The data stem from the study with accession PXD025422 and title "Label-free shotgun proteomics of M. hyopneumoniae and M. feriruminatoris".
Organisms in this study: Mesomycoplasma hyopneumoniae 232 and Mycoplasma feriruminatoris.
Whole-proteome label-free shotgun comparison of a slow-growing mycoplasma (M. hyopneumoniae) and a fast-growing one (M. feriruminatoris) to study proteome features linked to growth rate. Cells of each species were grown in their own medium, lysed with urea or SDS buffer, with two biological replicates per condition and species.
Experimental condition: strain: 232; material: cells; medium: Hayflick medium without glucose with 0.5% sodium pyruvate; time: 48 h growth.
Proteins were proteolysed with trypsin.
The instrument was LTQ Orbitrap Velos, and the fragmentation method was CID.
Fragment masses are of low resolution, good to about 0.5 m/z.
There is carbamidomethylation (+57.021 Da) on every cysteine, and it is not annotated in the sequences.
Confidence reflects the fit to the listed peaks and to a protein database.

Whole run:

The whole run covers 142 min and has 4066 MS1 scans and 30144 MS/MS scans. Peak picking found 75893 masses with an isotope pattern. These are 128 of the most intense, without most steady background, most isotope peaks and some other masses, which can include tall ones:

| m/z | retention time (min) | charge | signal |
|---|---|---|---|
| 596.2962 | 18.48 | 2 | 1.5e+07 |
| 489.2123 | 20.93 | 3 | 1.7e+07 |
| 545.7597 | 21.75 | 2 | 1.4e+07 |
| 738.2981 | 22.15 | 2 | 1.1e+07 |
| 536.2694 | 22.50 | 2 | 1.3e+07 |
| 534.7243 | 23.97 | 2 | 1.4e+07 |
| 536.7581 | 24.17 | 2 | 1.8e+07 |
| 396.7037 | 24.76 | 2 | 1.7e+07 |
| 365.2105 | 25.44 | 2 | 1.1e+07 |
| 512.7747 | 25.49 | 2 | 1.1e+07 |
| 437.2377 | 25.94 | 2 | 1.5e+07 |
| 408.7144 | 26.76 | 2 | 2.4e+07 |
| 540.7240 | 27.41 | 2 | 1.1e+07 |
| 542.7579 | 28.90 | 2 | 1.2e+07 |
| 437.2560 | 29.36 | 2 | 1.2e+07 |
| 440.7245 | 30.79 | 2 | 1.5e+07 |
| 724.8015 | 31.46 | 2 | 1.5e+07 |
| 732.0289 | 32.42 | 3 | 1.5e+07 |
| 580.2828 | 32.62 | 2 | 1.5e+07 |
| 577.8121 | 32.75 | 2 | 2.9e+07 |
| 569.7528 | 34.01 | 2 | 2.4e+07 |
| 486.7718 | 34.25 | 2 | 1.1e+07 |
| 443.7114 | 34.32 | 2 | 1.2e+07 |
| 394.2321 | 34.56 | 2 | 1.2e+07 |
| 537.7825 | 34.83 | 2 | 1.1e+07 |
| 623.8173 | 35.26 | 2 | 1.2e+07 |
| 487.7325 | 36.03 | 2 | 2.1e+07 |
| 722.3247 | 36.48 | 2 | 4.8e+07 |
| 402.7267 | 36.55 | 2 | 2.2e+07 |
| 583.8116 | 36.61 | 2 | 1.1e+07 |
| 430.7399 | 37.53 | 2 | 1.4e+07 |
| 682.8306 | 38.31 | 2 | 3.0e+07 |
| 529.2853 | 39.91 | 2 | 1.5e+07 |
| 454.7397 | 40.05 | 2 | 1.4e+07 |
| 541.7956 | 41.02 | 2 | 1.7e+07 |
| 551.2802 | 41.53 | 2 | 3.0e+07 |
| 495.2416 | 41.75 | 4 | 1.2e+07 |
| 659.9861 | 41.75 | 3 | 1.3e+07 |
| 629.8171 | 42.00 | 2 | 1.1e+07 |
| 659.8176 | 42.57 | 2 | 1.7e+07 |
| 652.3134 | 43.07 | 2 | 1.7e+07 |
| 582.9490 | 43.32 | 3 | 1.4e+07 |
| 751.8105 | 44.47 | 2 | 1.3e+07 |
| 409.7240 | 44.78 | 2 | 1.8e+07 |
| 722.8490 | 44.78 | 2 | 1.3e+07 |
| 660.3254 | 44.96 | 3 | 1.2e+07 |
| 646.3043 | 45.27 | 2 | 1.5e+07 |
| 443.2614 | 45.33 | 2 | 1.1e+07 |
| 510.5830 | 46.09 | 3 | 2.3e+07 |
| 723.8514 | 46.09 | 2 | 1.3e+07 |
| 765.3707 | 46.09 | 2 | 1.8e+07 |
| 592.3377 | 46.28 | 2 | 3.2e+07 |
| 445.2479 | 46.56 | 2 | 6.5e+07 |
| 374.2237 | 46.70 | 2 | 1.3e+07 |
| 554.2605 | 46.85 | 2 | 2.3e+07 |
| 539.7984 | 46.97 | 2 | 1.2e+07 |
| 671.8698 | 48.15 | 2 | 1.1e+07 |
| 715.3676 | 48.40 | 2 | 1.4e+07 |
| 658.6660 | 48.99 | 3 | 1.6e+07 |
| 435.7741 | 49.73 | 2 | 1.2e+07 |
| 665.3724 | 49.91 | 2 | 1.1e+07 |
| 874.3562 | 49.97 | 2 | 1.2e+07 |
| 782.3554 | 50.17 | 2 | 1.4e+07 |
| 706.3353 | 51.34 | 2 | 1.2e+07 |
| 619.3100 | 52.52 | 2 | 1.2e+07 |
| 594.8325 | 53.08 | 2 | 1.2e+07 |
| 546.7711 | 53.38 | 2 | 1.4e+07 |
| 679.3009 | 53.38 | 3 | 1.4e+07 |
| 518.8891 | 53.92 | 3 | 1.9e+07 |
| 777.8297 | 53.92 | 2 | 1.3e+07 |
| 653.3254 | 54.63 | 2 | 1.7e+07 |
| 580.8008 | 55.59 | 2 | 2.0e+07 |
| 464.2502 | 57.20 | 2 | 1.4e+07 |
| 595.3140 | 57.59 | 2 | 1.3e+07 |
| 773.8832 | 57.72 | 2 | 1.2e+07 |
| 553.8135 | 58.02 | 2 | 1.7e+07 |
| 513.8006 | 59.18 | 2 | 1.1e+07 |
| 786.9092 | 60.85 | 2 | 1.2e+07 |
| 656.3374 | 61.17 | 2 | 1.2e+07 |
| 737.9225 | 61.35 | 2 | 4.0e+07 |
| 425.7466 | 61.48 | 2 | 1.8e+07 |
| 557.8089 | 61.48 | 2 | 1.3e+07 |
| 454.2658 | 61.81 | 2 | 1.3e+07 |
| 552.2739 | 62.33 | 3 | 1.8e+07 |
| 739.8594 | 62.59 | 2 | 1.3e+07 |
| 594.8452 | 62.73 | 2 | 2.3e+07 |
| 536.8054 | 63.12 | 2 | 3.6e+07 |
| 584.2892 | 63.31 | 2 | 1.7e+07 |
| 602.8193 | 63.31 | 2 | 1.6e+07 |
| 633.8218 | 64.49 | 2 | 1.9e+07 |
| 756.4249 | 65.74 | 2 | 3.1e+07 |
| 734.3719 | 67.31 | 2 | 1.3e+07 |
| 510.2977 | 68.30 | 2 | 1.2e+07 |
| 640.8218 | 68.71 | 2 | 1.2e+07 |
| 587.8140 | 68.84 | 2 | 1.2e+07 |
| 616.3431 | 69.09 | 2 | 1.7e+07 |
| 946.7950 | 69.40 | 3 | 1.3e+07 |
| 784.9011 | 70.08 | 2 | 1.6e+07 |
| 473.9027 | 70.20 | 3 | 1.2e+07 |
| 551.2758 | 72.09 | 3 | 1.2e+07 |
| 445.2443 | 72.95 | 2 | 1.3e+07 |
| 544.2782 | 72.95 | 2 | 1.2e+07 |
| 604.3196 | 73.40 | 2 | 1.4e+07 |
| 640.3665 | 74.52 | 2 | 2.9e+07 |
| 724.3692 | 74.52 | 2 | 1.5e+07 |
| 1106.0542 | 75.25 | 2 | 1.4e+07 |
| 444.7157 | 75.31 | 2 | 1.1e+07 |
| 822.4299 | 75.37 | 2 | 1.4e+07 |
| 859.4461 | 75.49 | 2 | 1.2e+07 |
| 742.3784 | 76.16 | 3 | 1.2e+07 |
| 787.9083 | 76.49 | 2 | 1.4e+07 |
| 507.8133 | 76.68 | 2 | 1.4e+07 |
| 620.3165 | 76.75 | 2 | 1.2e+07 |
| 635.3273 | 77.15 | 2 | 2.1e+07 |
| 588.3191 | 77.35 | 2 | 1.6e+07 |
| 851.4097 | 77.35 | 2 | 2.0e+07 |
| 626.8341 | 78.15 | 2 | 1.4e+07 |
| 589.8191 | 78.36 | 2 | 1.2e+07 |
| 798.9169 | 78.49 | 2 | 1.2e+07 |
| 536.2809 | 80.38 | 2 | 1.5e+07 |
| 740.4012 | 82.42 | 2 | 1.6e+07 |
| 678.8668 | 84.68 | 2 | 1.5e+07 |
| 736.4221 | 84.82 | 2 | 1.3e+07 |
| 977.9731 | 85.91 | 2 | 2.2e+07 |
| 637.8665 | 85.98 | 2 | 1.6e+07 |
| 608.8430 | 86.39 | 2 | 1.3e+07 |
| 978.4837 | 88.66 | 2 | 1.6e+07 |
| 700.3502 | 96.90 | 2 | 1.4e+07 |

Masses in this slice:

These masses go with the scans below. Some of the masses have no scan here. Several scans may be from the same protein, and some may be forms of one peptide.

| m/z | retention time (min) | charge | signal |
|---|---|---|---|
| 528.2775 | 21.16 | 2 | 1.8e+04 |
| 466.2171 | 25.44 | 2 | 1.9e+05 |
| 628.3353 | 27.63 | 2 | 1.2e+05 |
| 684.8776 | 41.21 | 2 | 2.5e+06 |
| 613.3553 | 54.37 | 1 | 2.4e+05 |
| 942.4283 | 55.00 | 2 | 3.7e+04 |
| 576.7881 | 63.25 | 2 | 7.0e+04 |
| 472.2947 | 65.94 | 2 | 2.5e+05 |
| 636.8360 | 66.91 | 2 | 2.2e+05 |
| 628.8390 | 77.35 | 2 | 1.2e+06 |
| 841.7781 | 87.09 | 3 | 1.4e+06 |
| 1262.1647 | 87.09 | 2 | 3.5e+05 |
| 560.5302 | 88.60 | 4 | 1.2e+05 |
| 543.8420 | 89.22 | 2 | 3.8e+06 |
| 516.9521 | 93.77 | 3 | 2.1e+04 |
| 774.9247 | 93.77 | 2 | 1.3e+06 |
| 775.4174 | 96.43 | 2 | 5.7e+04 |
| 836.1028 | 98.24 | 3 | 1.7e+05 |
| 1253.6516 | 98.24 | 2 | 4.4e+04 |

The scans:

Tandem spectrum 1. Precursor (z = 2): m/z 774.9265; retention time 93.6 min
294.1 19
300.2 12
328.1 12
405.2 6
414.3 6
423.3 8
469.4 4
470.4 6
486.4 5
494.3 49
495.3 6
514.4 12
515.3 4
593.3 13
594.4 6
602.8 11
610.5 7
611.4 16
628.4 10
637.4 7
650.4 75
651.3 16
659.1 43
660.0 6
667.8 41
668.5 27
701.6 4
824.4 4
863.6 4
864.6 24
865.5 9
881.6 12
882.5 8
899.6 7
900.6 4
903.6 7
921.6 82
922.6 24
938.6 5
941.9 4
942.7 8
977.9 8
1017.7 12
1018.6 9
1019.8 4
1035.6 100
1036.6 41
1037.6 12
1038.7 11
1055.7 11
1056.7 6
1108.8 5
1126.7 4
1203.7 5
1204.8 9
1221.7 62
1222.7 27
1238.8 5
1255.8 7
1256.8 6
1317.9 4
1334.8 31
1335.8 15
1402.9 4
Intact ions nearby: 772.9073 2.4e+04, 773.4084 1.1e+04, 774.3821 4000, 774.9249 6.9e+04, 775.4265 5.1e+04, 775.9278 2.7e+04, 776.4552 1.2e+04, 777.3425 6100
Annotated peaks:
m/z 294.1: y2
m/z 423.3: y3
m/z 494.3: y4
m/z 593.3: y5
m/z 650.4: y6
m/z 864.6: y8
m/z 921.6: y9
m/z 1035.6: y10
m/z 1221.7: y11
m/z 1334.8: y12
m/z 667.8: y12 2+
m/z 328.1: b3
m/z 514.4: b4
m/z 628.4: b5
m/z 899.6: b8
m/z 1055.7: b10
m/z 1126.7: b11
m/z 1255.8: b12
m/z 1402.9: b13
m/z 405.2: y3-H2O
m/z 903.6: y9-H2O
m/z 1203.7: y11-H2O
m/z 610.5: b5-H2O
m/z 668.5: b6-NH3
m/z 881.6: b8-H2O
m/z 938.6: b9-H2O
m/z 1108.8: b11-H2O
m/z 1238.8: b12-NH3
m/z 300.2: a3
m/z 486.4: a4
m/z 611.4: b5-NH3 or y11 2+
m/z 495.3: y4 13C
m/z 515.3: b4 13C
m/z 594.4: y5 13C
m/z 651.3: y6 13C
m/z 865.5: y8 13C
m/z 900.6: b8 13C
m/z 922.6: y9 13C
m/z 1036.6: y10 13C
m/z 1056.7: b10 13C
m/z 1222.7: y11 13C
m/z 1256.8: b12 13C
m/z 1335.8: y12 13C
Peptide candidates:
* TILWNGTLGVAEFK [0.99]

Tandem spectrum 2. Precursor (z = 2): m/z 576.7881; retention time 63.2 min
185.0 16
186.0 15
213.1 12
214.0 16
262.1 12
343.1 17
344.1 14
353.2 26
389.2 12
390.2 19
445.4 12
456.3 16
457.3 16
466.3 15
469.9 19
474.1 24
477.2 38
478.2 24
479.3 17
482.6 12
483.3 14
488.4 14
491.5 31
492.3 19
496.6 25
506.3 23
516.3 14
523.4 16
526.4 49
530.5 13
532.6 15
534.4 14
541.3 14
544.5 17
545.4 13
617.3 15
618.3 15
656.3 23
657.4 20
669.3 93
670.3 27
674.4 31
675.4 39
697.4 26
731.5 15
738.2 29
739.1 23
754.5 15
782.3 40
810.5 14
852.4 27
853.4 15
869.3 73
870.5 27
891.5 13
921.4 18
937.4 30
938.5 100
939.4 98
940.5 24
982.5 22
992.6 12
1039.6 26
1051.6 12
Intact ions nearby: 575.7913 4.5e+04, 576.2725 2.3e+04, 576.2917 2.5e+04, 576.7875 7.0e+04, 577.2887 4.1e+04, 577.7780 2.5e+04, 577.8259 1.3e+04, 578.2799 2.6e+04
Annotated peaks:
m/z 262.1: y2
m/z 506.3: y4
m/z 669.3: y5
m/z 782.3: y6
m/z 869.3: y7
m/z 982.5: y8
m/z 1039.6: y9
m/z 891.5: b8
m/z 353.2: b4-H2O
m/z 466.3: b5-H2O
m/z 670.3: y5 13C
m/z 870.5: y7 13C
Peptide candidates:
* IGLSIYEDDK [0.90]

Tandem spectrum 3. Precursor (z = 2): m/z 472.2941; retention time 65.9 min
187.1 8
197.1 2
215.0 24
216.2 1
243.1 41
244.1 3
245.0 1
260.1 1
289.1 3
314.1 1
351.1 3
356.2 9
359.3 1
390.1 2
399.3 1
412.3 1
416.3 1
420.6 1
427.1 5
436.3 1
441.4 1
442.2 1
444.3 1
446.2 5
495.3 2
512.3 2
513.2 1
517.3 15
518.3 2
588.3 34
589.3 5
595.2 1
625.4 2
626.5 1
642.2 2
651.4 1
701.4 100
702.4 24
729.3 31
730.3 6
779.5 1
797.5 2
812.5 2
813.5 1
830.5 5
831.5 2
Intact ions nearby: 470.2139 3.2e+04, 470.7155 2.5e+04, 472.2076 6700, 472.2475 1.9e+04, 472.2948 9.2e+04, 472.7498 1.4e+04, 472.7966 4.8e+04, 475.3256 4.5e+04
Annotated peaks:
m/z 446.2: y4
m/z 517.3: y5
m/z 588.3: y6
m/z 701.4: y7
m/z 351.1: y7 2+
m/z 830.5: y8
m/z 243.1: b2
m/z 356.2: b3
m/z 427.1: b4
m/z 797.5: b8
m/z 812.5: y8-H2O
m/z 215.0: a2
m/z 518.3: y5 13C
m/z 589.3: y6 13C
m/z 702.4: y7 13C
m/z 831.5: y8 13C
Peptide candidates:
* LELAASLVK [0.99]

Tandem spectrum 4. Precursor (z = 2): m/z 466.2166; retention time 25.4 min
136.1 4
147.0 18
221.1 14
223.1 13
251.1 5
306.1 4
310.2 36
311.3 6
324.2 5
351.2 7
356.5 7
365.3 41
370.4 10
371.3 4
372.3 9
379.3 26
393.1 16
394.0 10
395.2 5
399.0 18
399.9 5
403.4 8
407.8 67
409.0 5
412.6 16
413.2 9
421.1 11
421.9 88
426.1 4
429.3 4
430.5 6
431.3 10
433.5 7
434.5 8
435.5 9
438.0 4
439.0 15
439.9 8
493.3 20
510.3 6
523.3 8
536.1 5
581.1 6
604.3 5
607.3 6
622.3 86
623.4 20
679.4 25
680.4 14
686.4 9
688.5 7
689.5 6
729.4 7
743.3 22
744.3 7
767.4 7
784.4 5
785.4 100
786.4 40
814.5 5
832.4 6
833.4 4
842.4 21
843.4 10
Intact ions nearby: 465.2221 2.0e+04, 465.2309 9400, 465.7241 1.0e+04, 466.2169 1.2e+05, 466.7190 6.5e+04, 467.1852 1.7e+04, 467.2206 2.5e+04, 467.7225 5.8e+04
Annotated peaks:
m/z 147.0: y2
m/z 310.2: y3
m/z 510.3: y5
m/z 832.4: y9
m/z 351.2: b4
m/z 493.3: b6
m/z 622.3: b7
m/z 785.4: b8
m/z 842.4: b9
m/z 421.9: b9 2+
m/z 379.3: y8-H2O 2+
m/z 407.8: y9-H2O 2+
m/z 604.3: b7-H2O
m/z 767.4: b8-H2O
m/z 136.1: imm(Y)
m/z 623.4: b7 13C
m/z 786.4: b8 13C
m/z 833.4: y9 13C
m/z 843.4: b9 13C
Peptide candidates:
* VGGHAAEYGA [0.99]

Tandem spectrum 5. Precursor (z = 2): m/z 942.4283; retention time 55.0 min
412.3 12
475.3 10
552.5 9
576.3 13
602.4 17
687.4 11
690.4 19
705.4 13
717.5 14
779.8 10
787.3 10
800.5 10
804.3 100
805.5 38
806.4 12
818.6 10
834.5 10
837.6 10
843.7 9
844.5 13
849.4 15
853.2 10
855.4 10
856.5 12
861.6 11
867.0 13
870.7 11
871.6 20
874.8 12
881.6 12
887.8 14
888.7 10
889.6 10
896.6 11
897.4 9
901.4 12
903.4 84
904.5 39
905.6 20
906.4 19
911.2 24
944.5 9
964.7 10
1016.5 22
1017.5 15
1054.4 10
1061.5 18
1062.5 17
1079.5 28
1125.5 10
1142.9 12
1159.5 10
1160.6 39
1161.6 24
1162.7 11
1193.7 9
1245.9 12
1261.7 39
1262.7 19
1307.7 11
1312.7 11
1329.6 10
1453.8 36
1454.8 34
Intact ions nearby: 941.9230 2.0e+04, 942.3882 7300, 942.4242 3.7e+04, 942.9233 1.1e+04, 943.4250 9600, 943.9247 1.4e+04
Annotated peaks: no assignments
Peptide candidates: none found

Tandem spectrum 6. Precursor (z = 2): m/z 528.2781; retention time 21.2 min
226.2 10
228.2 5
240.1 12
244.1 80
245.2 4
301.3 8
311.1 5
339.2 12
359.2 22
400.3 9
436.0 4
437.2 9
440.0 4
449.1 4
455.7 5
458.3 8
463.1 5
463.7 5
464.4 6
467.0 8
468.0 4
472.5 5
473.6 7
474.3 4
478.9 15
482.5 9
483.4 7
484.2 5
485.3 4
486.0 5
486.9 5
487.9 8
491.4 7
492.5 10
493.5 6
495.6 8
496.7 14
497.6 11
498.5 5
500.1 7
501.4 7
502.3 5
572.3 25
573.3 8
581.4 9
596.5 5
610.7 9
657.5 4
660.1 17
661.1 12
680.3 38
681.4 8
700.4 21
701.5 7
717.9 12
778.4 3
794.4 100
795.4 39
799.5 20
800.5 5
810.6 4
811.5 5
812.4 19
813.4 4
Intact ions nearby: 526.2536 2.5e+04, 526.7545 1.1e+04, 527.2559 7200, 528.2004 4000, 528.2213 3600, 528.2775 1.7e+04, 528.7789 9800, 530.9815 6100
Annotated peaks:
m/z 244.1: y2
m/z 359.2: y3
m/z 458.3: y4
m/z 572.3: y5
m/z 700.4: y6
m/z 799.5: y7
m/z 400.3: y7 2+
m/z 812.4: b7
m/z 226.2: y2-H2O
m/z 240.1: b2-NH3
m/z 339.2: b3-NH3
m/z 581.4: b5-NH3
m/z 680.3: b6-NH3
m/z 794.4: b7-H2O
m/z 573.3: y5 13C
m/z 681.4: b6-NH3 13C
m/z 701.5: y6 13C
m/z 795.4: b7-H2O 13C
m/z 800.5: y7 13C
m/z 813.4: b7 13C
Peptide candidates:
* QQVQNVDPK [0.99]

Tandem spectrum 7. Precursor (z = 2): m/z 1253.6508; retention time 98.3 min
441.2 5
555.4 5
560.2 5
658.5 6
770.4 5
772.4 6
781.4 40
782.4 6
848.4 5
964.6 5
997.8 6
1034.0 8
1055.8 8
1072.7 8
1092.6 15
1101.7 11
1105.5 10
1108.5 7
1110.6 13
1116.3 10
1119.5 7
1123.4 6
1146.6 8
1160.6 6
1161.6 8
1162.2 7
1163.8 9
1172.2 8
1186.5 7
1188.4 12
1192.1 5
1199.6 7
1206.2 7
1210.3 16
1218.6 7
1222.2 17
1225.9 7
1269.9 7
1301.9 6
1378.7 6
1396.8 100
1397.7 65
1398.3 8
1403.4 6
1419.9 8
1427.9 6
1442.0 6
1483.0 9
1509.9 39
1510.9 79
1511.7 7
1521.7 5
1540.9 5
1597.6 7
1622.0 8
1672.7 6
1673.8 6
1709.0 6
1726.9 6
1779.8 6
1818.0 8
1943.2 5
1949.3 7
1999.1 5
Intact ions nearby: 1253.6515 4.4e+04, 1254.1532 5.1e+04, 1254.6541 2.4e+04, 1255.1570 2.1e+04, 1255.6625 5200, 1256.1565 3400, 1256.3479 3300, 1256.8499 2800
Annotated peaks:
m/z 658.5: y6
m/z 1396.8: y13
m/z 1509.9: y14
m/z 1034.0: y19 2+
m/z 441.2: b4
m/z 781.4: b7
m/z 1110.6: b10
m/z 1521.7: b14
m/z 770.4: y7-NH3
m/z 1378.7: y13-H2O
m/z 1709.0: y16-NH3
m/z 1092.6: b10-H2O
m/z 782.4: b7 13C
m/z 1397.7: y13 13C
Peptide candidates:
* (-17.03)-QSEILNISEIPAENPTETPIISK [0.90]

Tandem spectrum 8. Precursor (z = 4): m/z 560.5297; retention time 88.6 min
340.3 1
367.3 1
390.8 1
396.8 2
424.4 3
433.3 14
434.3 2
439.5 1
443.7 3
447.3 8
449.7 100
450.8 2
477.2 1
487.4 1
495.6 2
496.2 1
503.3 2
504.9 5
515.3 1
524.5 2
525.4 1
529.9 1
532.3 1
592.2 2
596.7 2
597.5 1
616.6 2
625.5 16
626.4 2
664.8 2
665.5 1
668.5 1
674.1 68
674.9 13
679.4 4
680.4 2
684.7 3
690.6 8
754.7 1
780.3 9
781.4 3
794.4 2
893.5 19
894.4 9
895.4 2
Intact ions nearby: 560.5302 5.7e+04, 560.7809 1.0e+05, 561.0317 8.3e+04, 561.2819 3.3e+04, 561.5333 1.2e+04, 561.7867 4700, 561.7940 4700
Annotated peaks: no assignments
Peptide candidates: none found

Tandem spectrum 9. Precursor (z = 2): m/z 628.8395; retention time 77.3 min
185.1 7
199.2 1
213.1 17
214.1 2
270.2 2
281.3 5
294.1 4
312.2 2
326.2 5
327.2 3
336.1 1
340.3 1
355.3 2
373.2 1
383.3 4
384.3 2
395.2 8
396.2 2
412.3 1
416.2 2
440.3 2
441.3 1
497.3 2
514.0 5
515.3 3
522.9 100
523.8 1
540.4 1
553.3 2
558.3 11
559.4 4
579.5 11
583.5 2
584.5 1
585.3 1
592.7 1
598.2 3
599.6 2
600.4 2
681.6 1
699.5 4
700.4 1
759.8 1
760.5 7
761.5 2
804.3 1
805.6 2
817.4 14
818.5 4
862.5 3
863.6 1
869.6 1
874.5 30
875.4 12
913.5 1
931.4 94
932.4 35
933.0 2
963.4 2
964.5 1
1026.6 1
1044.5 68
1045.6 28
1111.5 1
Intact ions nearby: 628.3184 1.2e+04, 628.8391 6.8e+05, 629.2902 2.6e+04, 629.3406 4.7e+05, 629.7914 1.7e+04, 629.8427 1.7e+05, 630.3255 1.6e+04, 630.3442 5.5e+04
Annotated peaks:
m/z 294.1: y2
m/z 395.2: y3
m/z 558.3: y4
m/z 760.5: y6
m/z 817.4: y7
m/z 874.5: y8
m/z 931.4: y9
m/z 1044.5: y10
m/z 522.9: y10 2+
m/z 579.5: y11 2+
m/z 213.1: b2
m/z 326.2: b3
m/z 383.3: b4
m/z 497.3: b6
m/z 699.5: b8
m/z 862.5: b9
m/z 963.4: b10
m/z 185.1: a2
m/z 355.3: a4
m/z 396.2: y3 13C
m/z 559.4: y4 13C
m/z 700.4: b8 13C
m/z 761.5: y6 13C
m/z 818.5: y7 13C
m/z 863.6: b9 13C
m/z 875.4: y8 13C
m/z 932.4: y9 13C
m/z 964.5: b10 13C
m/z 1045.6: y10 13C
Peptide candidates:
* VLIGGGMAYTFK [0.99]

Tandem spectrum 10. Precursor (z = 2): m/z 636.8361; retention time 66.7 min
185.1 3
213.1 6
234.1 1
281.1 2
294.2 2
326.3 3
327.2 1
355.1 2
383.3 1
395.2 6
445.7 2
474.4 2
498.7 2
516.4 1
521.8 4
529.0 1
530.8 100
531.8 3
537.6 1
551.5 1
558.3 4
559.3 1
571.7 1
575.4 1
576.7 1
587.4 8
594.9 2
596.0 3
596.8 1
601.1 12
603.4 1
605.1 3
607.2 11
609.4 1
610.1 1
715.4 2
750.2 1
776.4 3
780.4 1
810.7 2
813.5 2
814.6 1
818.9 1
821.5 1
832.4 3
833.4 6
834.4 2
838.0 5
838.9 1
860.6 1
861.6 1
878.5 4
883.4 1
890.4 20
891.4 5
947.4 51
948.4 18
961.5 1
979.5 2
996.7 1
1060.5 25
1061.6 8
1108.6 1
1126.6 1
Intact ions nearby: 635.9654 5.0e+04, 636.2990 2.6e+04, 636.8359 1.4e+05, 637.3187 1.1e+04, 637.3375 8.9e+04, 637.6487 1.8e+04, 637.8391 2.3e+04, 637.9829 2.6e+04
Relative to scan 9, the neutral mass is about 15.99 Da heavier. Recurring here: scan 9's b2, b3, y3 and y4. Shifted by that mass: scan 9's b8 to 715.4, b9 to 878.5, y6 to 776.4, y7 to 833.4, y8 to 890.4.
Annotated peaks:
m/z 395.2: y3
m/z 558.3: y4
m/z 776.4: y6
m/z 833.4: y7
m/z 890.4: y8
m/z 947.4: y9
m/z 474.4: y9 2+
m/z 1060.5: y10
m/z 530.8: y10 2+
m/z 587.4: y11 2+
m/z 213.1: b2
m/z 326.3: b3
m/z 715.4: b8
m/z 878.5: b9
m/z 521.8: y10-H2O 2+
m/z 185.1: a2
m/z 559.3: y4 13C
m/z 834.4: y7 13C
m/z 891.4: y8 13C
m/z 948.4: y9 13C
m/z 1061.6: y10 13C
Peptide candidates:
* VLIGGGM(+15.99)AYTFK [0.99]

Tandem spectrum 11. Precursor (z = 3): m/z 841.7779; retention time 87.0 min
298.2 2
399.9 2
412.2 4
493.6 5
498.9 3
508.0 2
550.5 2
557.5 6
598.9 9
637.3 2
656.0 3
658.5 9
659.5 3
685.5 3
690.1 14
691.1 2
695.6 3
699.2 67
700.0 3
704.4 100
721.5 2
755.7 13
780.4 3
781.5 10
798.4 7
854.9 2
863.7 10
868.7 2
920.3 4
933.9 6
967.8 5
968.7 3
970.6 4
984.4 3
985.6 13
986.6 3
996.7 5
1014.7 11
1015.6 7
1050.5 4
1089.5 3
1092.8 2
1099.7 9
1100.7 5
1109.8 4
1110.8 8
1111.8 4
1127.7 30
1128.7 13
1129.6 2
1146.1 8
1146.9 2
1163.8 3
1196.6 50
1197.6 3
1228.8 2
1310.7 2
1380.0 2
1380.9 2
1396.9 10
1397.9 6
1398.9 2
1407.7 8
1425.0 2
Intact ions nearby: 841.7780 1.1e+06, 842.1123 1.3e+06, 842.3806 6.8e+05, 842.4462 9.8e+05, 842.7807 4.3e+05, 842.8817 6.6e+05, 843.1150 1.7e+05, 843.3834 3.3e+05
Against scan 7, the neutral mass is about 17.02 Da heavier. The peaks in common include scan 7's y6 and y13. Moved by the same mass: that scan's b7 to 798.4, b10 to 1127.7.
Annotated peaks:
m/z 557.5: y5
m/z 658.5: y6
m/z 985.6: y9
m/z 1099.7: y10
m/z 550.5: y10 2+
m/z 1228.8: y11
m/z 1396.9: y13
m/z 699.2: y13 2+
m/z 755.7: y14 2+
m/z 863.7: y16 2+
m/z 685.5: b6
m/z 798.4: b7
m/z 1014.7: b9
m/z 1127.7: b10
m/z 1425.0: b13
m/z 690.1: y13-H2O 2+
m/z 780.4: b7-H2O
m/z 781.5: b7-NH3
m/z 1407.7: b13-NH3
m/z 659.5: y6 13C
m/z 1015.6: b9 13C
m/z 1100.7: y10 13C
m/z 1128.7: b10 13C
m/z 1397.9: y13 13C
Peptide candidates:
* QSEILNISEIPAENPTETPIISK [0.90]

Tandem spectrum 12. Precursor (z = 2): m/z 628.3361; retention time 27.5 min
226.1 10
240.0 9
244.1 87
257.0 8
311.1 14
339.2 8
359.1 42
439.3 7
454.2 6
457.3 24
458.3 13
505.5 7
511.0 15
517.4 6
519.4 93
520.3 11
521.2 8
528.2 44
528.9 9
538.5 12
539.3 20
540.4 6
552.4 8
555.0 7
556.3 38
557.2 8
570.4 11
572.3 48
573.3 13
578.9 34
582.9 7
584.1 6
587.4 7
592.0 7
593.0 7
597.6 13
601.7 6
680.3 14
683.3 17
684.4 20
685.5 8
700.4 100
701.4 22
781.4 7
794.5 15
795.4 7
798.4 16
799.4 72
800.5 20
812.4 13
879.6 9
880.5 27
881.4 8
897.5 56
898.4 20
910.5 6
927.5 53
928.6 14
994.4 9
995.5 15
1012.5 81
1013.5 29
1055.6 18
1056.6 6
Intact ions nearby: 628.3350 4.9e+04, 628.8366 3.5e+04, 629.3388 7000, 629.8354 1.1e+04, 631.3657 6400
Against scan 6, this peptide measures about 200.12 Da heavier. The peaks in common include scan 6's y2, y3, y5, y6 and y7. Shifted by that mass: scan 6's b7 to 1012.5 (b9 here).
Annotated peaks:
m/z 244.1: y2
m/z 359.1: y3
m/z 572.3: y5
m/z 700.4: y6
m/z 799.4: y7
m/z 927.5: y8
m/z 1055.6: y9
m/z 528.2: y9 2+
m/z 578.9: y10 2+
m/z 457.3: b4
m/z 556.3: b5
m/z 684.4: b6
m/z 798.4: b7
m/z 897.5: b8
m/z 1012.5: b9
m/z 226.1: y2-H2O
m/z 683.3: y6-NH3
m/z 910.5: y8-NH3
m/z 311.1: b3-H2O
m/z 439.3: b4-H2O
m/z 539.3: b5-NH3
m/z 880.5: b8-NH3
m/z 994.4: b9-H2O
m/z 995.5: b9-NH3
m/z 540.4: b5-NH3 13C
m/z 557.2: b5 13C
m/z 573.3: y5 13C
m/z 685.5: b6 13C
m/z 701.4: y6 13C
m/z 800.5: y7 13C
m/z 881.4: b8-NH3 13C
m/z 898.4: b8 13C
m/z 928.6: y8 13C
m/z 1013.5: b9 13C
m/z 1056.6: y9 13C
Peptide candidates:
* VTQQVQNVDPK [0.99]

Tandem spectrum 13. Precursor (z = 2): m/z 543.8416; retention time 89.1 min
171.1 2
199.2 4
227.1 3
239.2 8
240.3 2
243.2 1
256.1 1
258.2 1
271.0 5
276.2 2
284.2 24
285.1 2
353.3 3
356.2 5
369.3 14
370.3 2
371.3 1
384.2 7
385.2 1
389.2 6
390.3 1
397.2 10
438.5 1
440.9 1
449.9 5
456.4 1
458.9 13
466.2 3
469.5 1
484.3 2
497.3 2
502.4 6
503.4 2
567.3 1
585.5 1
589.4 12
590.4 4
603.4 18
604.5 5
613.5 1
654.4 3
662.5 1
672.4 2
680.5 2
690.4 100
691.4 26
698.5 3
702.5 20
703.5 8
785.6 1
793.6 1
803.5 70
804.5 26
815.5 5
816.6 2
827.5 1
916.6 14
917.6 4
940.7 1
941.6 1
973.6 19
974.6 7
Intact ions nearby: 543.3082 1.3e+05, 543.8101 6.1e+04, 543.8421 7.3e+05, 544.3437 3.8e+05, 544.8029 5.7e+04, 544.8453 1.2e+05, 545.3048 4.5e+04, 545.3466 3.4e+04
Annotated peaks:
m/z 276.2: y2
m/z 389.2: y3
m/z 502.4: y4
m/z 603.4: y5
m/z 690.4: y6
m/z 803.5: y7
m/z 916.6: y8
m/z 458.9: y8 2+
m/z 973.6: y9
m/z 171.1: b2
m/z 284.2: b3
m/z 397.2: b4
m/z 698.5: b7
m/z 672.4: y6-H2O
m/z 369.3: a4
m/z 390.3: y3 13C
m/z 503.4: y4 13C
m/z 604.5: y5 13C
m/z 691.4: y6 13C
m/z 804.5: y7 13C
m/z 917.6: y8 13C
m/z 974.6: y9 13C
Peptide candidates:
* IGIISTLLEK [0.99]

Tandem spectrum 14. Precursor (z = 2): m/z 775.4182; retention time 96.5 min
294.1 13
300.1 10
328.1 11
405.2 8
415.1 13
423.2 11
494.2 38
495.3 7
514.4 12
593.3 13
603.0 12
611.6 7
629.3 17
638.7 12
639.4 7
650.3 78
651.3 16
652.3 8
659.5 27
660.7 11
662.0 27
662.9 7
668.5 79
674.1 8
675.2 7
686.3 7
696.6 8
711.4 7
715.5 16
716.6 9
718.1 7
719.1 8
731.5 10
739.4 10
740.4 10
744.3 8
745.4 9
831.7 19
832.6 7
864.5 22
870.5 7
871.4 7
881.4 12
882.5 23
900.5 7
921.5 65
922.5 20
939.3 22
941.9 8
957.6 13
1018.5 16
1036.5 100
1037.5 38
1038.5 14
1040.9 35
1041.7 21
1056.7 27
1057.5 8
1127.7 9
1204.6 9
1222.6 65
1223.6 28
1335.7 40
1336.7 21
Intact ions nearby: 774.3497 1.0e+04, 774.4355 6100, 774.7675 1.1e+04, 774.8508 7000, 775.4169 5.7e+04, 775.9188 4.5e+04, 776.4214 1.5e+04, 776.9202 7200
Relative to scan 1, the neutral mass is about 0.98 Da heavier. The peaks in common include that scan's b4, y2, y3, y4, y5, y6, y8 and y9.
Annotated peaks:
m/z 294.1: y2
m/z 423.2: y3
m/z 494.2: y4
m/z 593.3: y5
m/z 650.3: y6
m/z 864.5: y8
m/z 921.5: y9
m/z 1036.5: y10
m/z 1222.6: y11
m/z 1335.7: y12
m/z 668.5: y12 2+
m/z 328.1: b3
m/z 514.4: b4
m/z 629.3: b5
m/z 686.3: b6
m/z 900.5: b8
m/z 957.6: b9
m/z 1056.7: b10
m/z 1127.7: b11
m/z 405.2: y3-H2O
m/z 745.4: y7-H2O
m/z 1018.5: y10-H2O
m/z 1204.6: y11-H2O
m/z 603.0: y11-H2O 2+
m/z 659.5: y12-H2O 2+
m/z 882.5: b8-H2O
m/z 300.1: a3
m/z 495.3: y4 13C
m/z 651.3: y6 13C
m/z 922.5: y9 13C
m/z 1037.5: y10 13C
m/z 1223.6: y11 13C
m/z 1336.7: y12 13C
Peptide candidates:
* TILWN(+0.98)GTLGVAEFK [0.99]

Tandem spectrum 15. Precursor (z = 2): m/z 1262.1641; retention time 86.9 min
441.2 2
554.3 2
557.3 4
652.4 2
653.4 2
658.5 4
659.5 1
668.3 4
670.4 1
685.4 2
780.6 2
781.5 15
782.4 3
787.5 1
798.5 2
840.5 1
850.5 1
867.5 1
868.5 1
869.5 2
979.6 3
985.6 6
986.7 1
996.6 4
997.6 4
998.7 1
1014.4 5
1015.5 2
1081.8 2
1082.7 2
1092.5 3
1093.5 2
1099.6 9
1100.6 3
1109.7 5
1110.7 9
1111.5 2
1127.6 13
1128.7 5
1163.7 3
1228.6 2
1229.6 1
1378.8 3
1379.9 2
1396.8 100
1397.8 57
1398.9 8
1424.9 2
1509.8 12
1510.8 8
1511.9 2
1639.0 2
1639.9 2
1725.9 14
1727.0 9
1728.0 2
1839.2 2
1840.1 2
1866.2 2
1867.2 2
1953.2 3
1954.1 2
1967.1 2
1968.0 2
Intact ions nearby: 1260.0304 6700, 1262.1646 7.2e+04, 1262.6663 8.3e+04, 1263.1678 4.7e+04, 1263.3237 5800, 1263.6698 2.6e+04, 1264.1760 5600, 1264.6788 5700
The same neutral mass as scan 11, in a different charge state and at about the same time. Shared peaks include scan 11's b9, b10, y5, y6, y9, y10, y11 and y13.
Annotated peaks:
m/z 557.3: y5
m/z 658.5: y6
m/z 787.5: y7
m/z 985.6: y9
m/z 1099.6: y10
m/z 1228.6: y11
m/z 1396.8: y13
m/z 1509.8: y14
m/z 1639.0: y15
m/z 1725.9: y16
m/z 798.5: b7
m/z 1014.4: b9
m/z 1127.6: b10
m/z 1967.1: b18
m/z 1378.8: y13-H2O
m/z 441.2: b4-NH3
m/z 554.3: b5-NH3
m/z 668.3: b6-NH3
m/z 780.6: b7-H2O
m/z 781.5: b7-NH3
m/z 867.5: b8-H2O
m/z 996.6: b9-H2O
m/z 997.6: b9-NH3
m/z 1109.7: b10-H2O
m/z 1110.7: b10-NH3
m/z 659.5: y6 13C
m/z 782.4: b7-NH3 13C
m/z 986.7: y9 13C
m/z 998.7: b9-NH3 13C
m/z 1015.5: b9 13C
m/z 1100.6: y10 13C
m/z 1111.5: b10-NH3 13C
m/z 1128.7: b10 13C
m/z 1229.6: y11 13C
m/z 1379.9: y13-H2O 13C
m/z 1397.8: y13 13C
m/z 1639.9: y15 13C
m/z 1727.0: y16 13C
m/z 1968.0: b18 13C
Peptide candidates:
* QSEILNISEIPAENPTETPIISK [0.99]

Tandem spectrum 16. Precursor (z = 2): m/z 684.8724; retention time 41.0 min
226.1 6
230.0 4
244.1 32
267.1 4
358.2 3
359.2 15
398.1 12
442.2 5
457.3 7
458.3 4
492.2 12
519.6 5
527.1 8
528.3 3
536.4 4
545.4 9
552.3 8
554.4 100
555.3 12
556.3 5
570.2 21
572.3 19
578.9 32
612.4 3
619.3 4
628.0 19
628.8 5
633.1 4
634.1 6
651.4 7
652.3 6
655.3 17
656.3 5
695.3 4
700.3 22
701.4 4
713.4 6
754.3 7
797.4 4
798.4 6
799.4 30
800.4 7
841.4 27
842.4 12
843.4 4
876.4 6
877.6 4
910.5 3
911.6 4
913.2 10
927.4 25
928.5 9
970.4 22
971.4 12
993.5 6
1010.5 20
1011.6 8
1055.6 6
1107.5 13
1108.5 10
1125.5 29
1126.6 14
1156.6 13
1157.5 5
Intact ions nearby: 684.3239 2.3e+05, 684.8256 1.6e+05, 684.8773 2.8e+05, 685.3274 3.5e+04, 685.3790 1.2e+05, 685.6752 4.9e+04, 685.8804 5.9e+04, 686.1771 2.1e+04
Compared with scan 12, the neutral mass is about 113.07 Da heavier. The peaks in common include that scan's y2, y3, y5, y6, y7, y8, y9 and y10 2+. Shifted by that mass: scan 12's b4 to 570.2 (b5 here), b6 to 797.4 (b7 here), b7 to 911.6 (b8 here), b8 to 1010.5 (b9 here), b9 to 1125.5 (b10 here).
Annotated peaks:
m/z 244.1: y2
m/z 359.2: y3
m/z 572.3: y5
m/z 700.3: y6
m/z 799.4: y7
m/z 927.4: y8
m/z 1055.6: y9
m/z 1156.6: y10
m/z 578.9: y10 2+
m/z 442.2: b4
m/z 570.2: b5
m/z 797.4: b7
m/z 911.6: b8
m/z 1010.5: b9
m/z 1125.5: b10
m/z 226.1: y2-H2O
m/z 910.5: y8-NH3
m/z 552.3: b5-H2O
m/z 651.4: b6-H2O
m/z 993.5: b9-NH3
m/z 1107.5: b10-H2O
m/z 701.4: y6 13C
m/z 800.4: y7 13C
m/z 928.5: y8 13C
m/z 1011.6: b9 13C
m/z 1126.6: b10 13C
m/z 1157.5: y10 13C
Peptide candidates:
* LVTQQVQNVDPK [0.90]

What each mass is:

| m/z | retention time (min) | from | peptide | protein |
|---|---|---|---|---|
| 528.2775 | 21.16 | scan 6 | QQVQNVDPK | rpsB |
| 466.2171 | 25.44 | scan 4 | VGGHAAEYGA | - |
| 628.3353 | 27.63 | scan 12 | VTQQVQNVDPK | rpsB |
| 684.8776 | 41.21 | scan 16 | LVTQQVQNVDPK | rpsB |
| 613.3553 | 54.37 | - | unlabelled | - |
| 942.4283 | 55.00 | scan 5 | unlabelled | - |
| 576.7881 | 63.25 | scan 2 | IGLSIYEDDK | pgk |
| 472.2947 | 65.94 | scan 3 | LELAASLVK | pgk |
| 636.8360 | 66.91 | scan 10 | VLIGGGM(+15.99)AYTFK | pgk |
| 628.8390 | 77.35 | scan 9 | VLIGGGMAYTFK | pgk |
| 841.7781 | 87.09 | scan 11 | QSEILNISEIPAENPTETPIISK | rpsB |
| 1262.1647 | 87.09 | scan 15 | QSEILNISEIPAENPTETPIISK | rpsB |
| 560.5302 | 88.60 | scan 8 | unlabelled | - |
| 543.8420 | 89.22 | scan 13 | IGIISTLLEK | pgk |
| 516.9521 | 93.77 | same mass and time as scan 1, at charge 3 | TILWNGTLGVAEFK | pgk |
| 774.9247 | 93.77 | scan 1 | TILWNGTLGVAEFK | pgk |
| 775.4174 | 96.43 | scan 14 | TILWN(+0.98)GTLGVAEFK | pgk |
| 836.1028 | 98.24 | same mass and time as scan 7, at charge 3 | (-17.03)-QSEILNISEIPAENPTETPIISK | rpsB |
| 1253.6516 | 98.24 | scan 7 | (-17.03)-QSEILNISEIPAENPTETPIISK | rpsB |

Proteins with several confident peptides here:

- Scans 1, 2, 3, 9, 10, 13 and 14: 5 peptides of Phosphoglycerate kinase (pgk, Q7WZ28, Mesomycoplasma hyopneumoniae). These scans cover residues 213-222, 226-237, 244-262 and 321-334 of its 404 residues.
- Scans 6, 7, 11, 12, 15 and 16: 4 peptides of Small ribosomal subunit protein uS2 (rpsB, Q601Z3, Mesomycoplasma hyopneumoniae). These scans cover residues 4-38 of its 318 residues.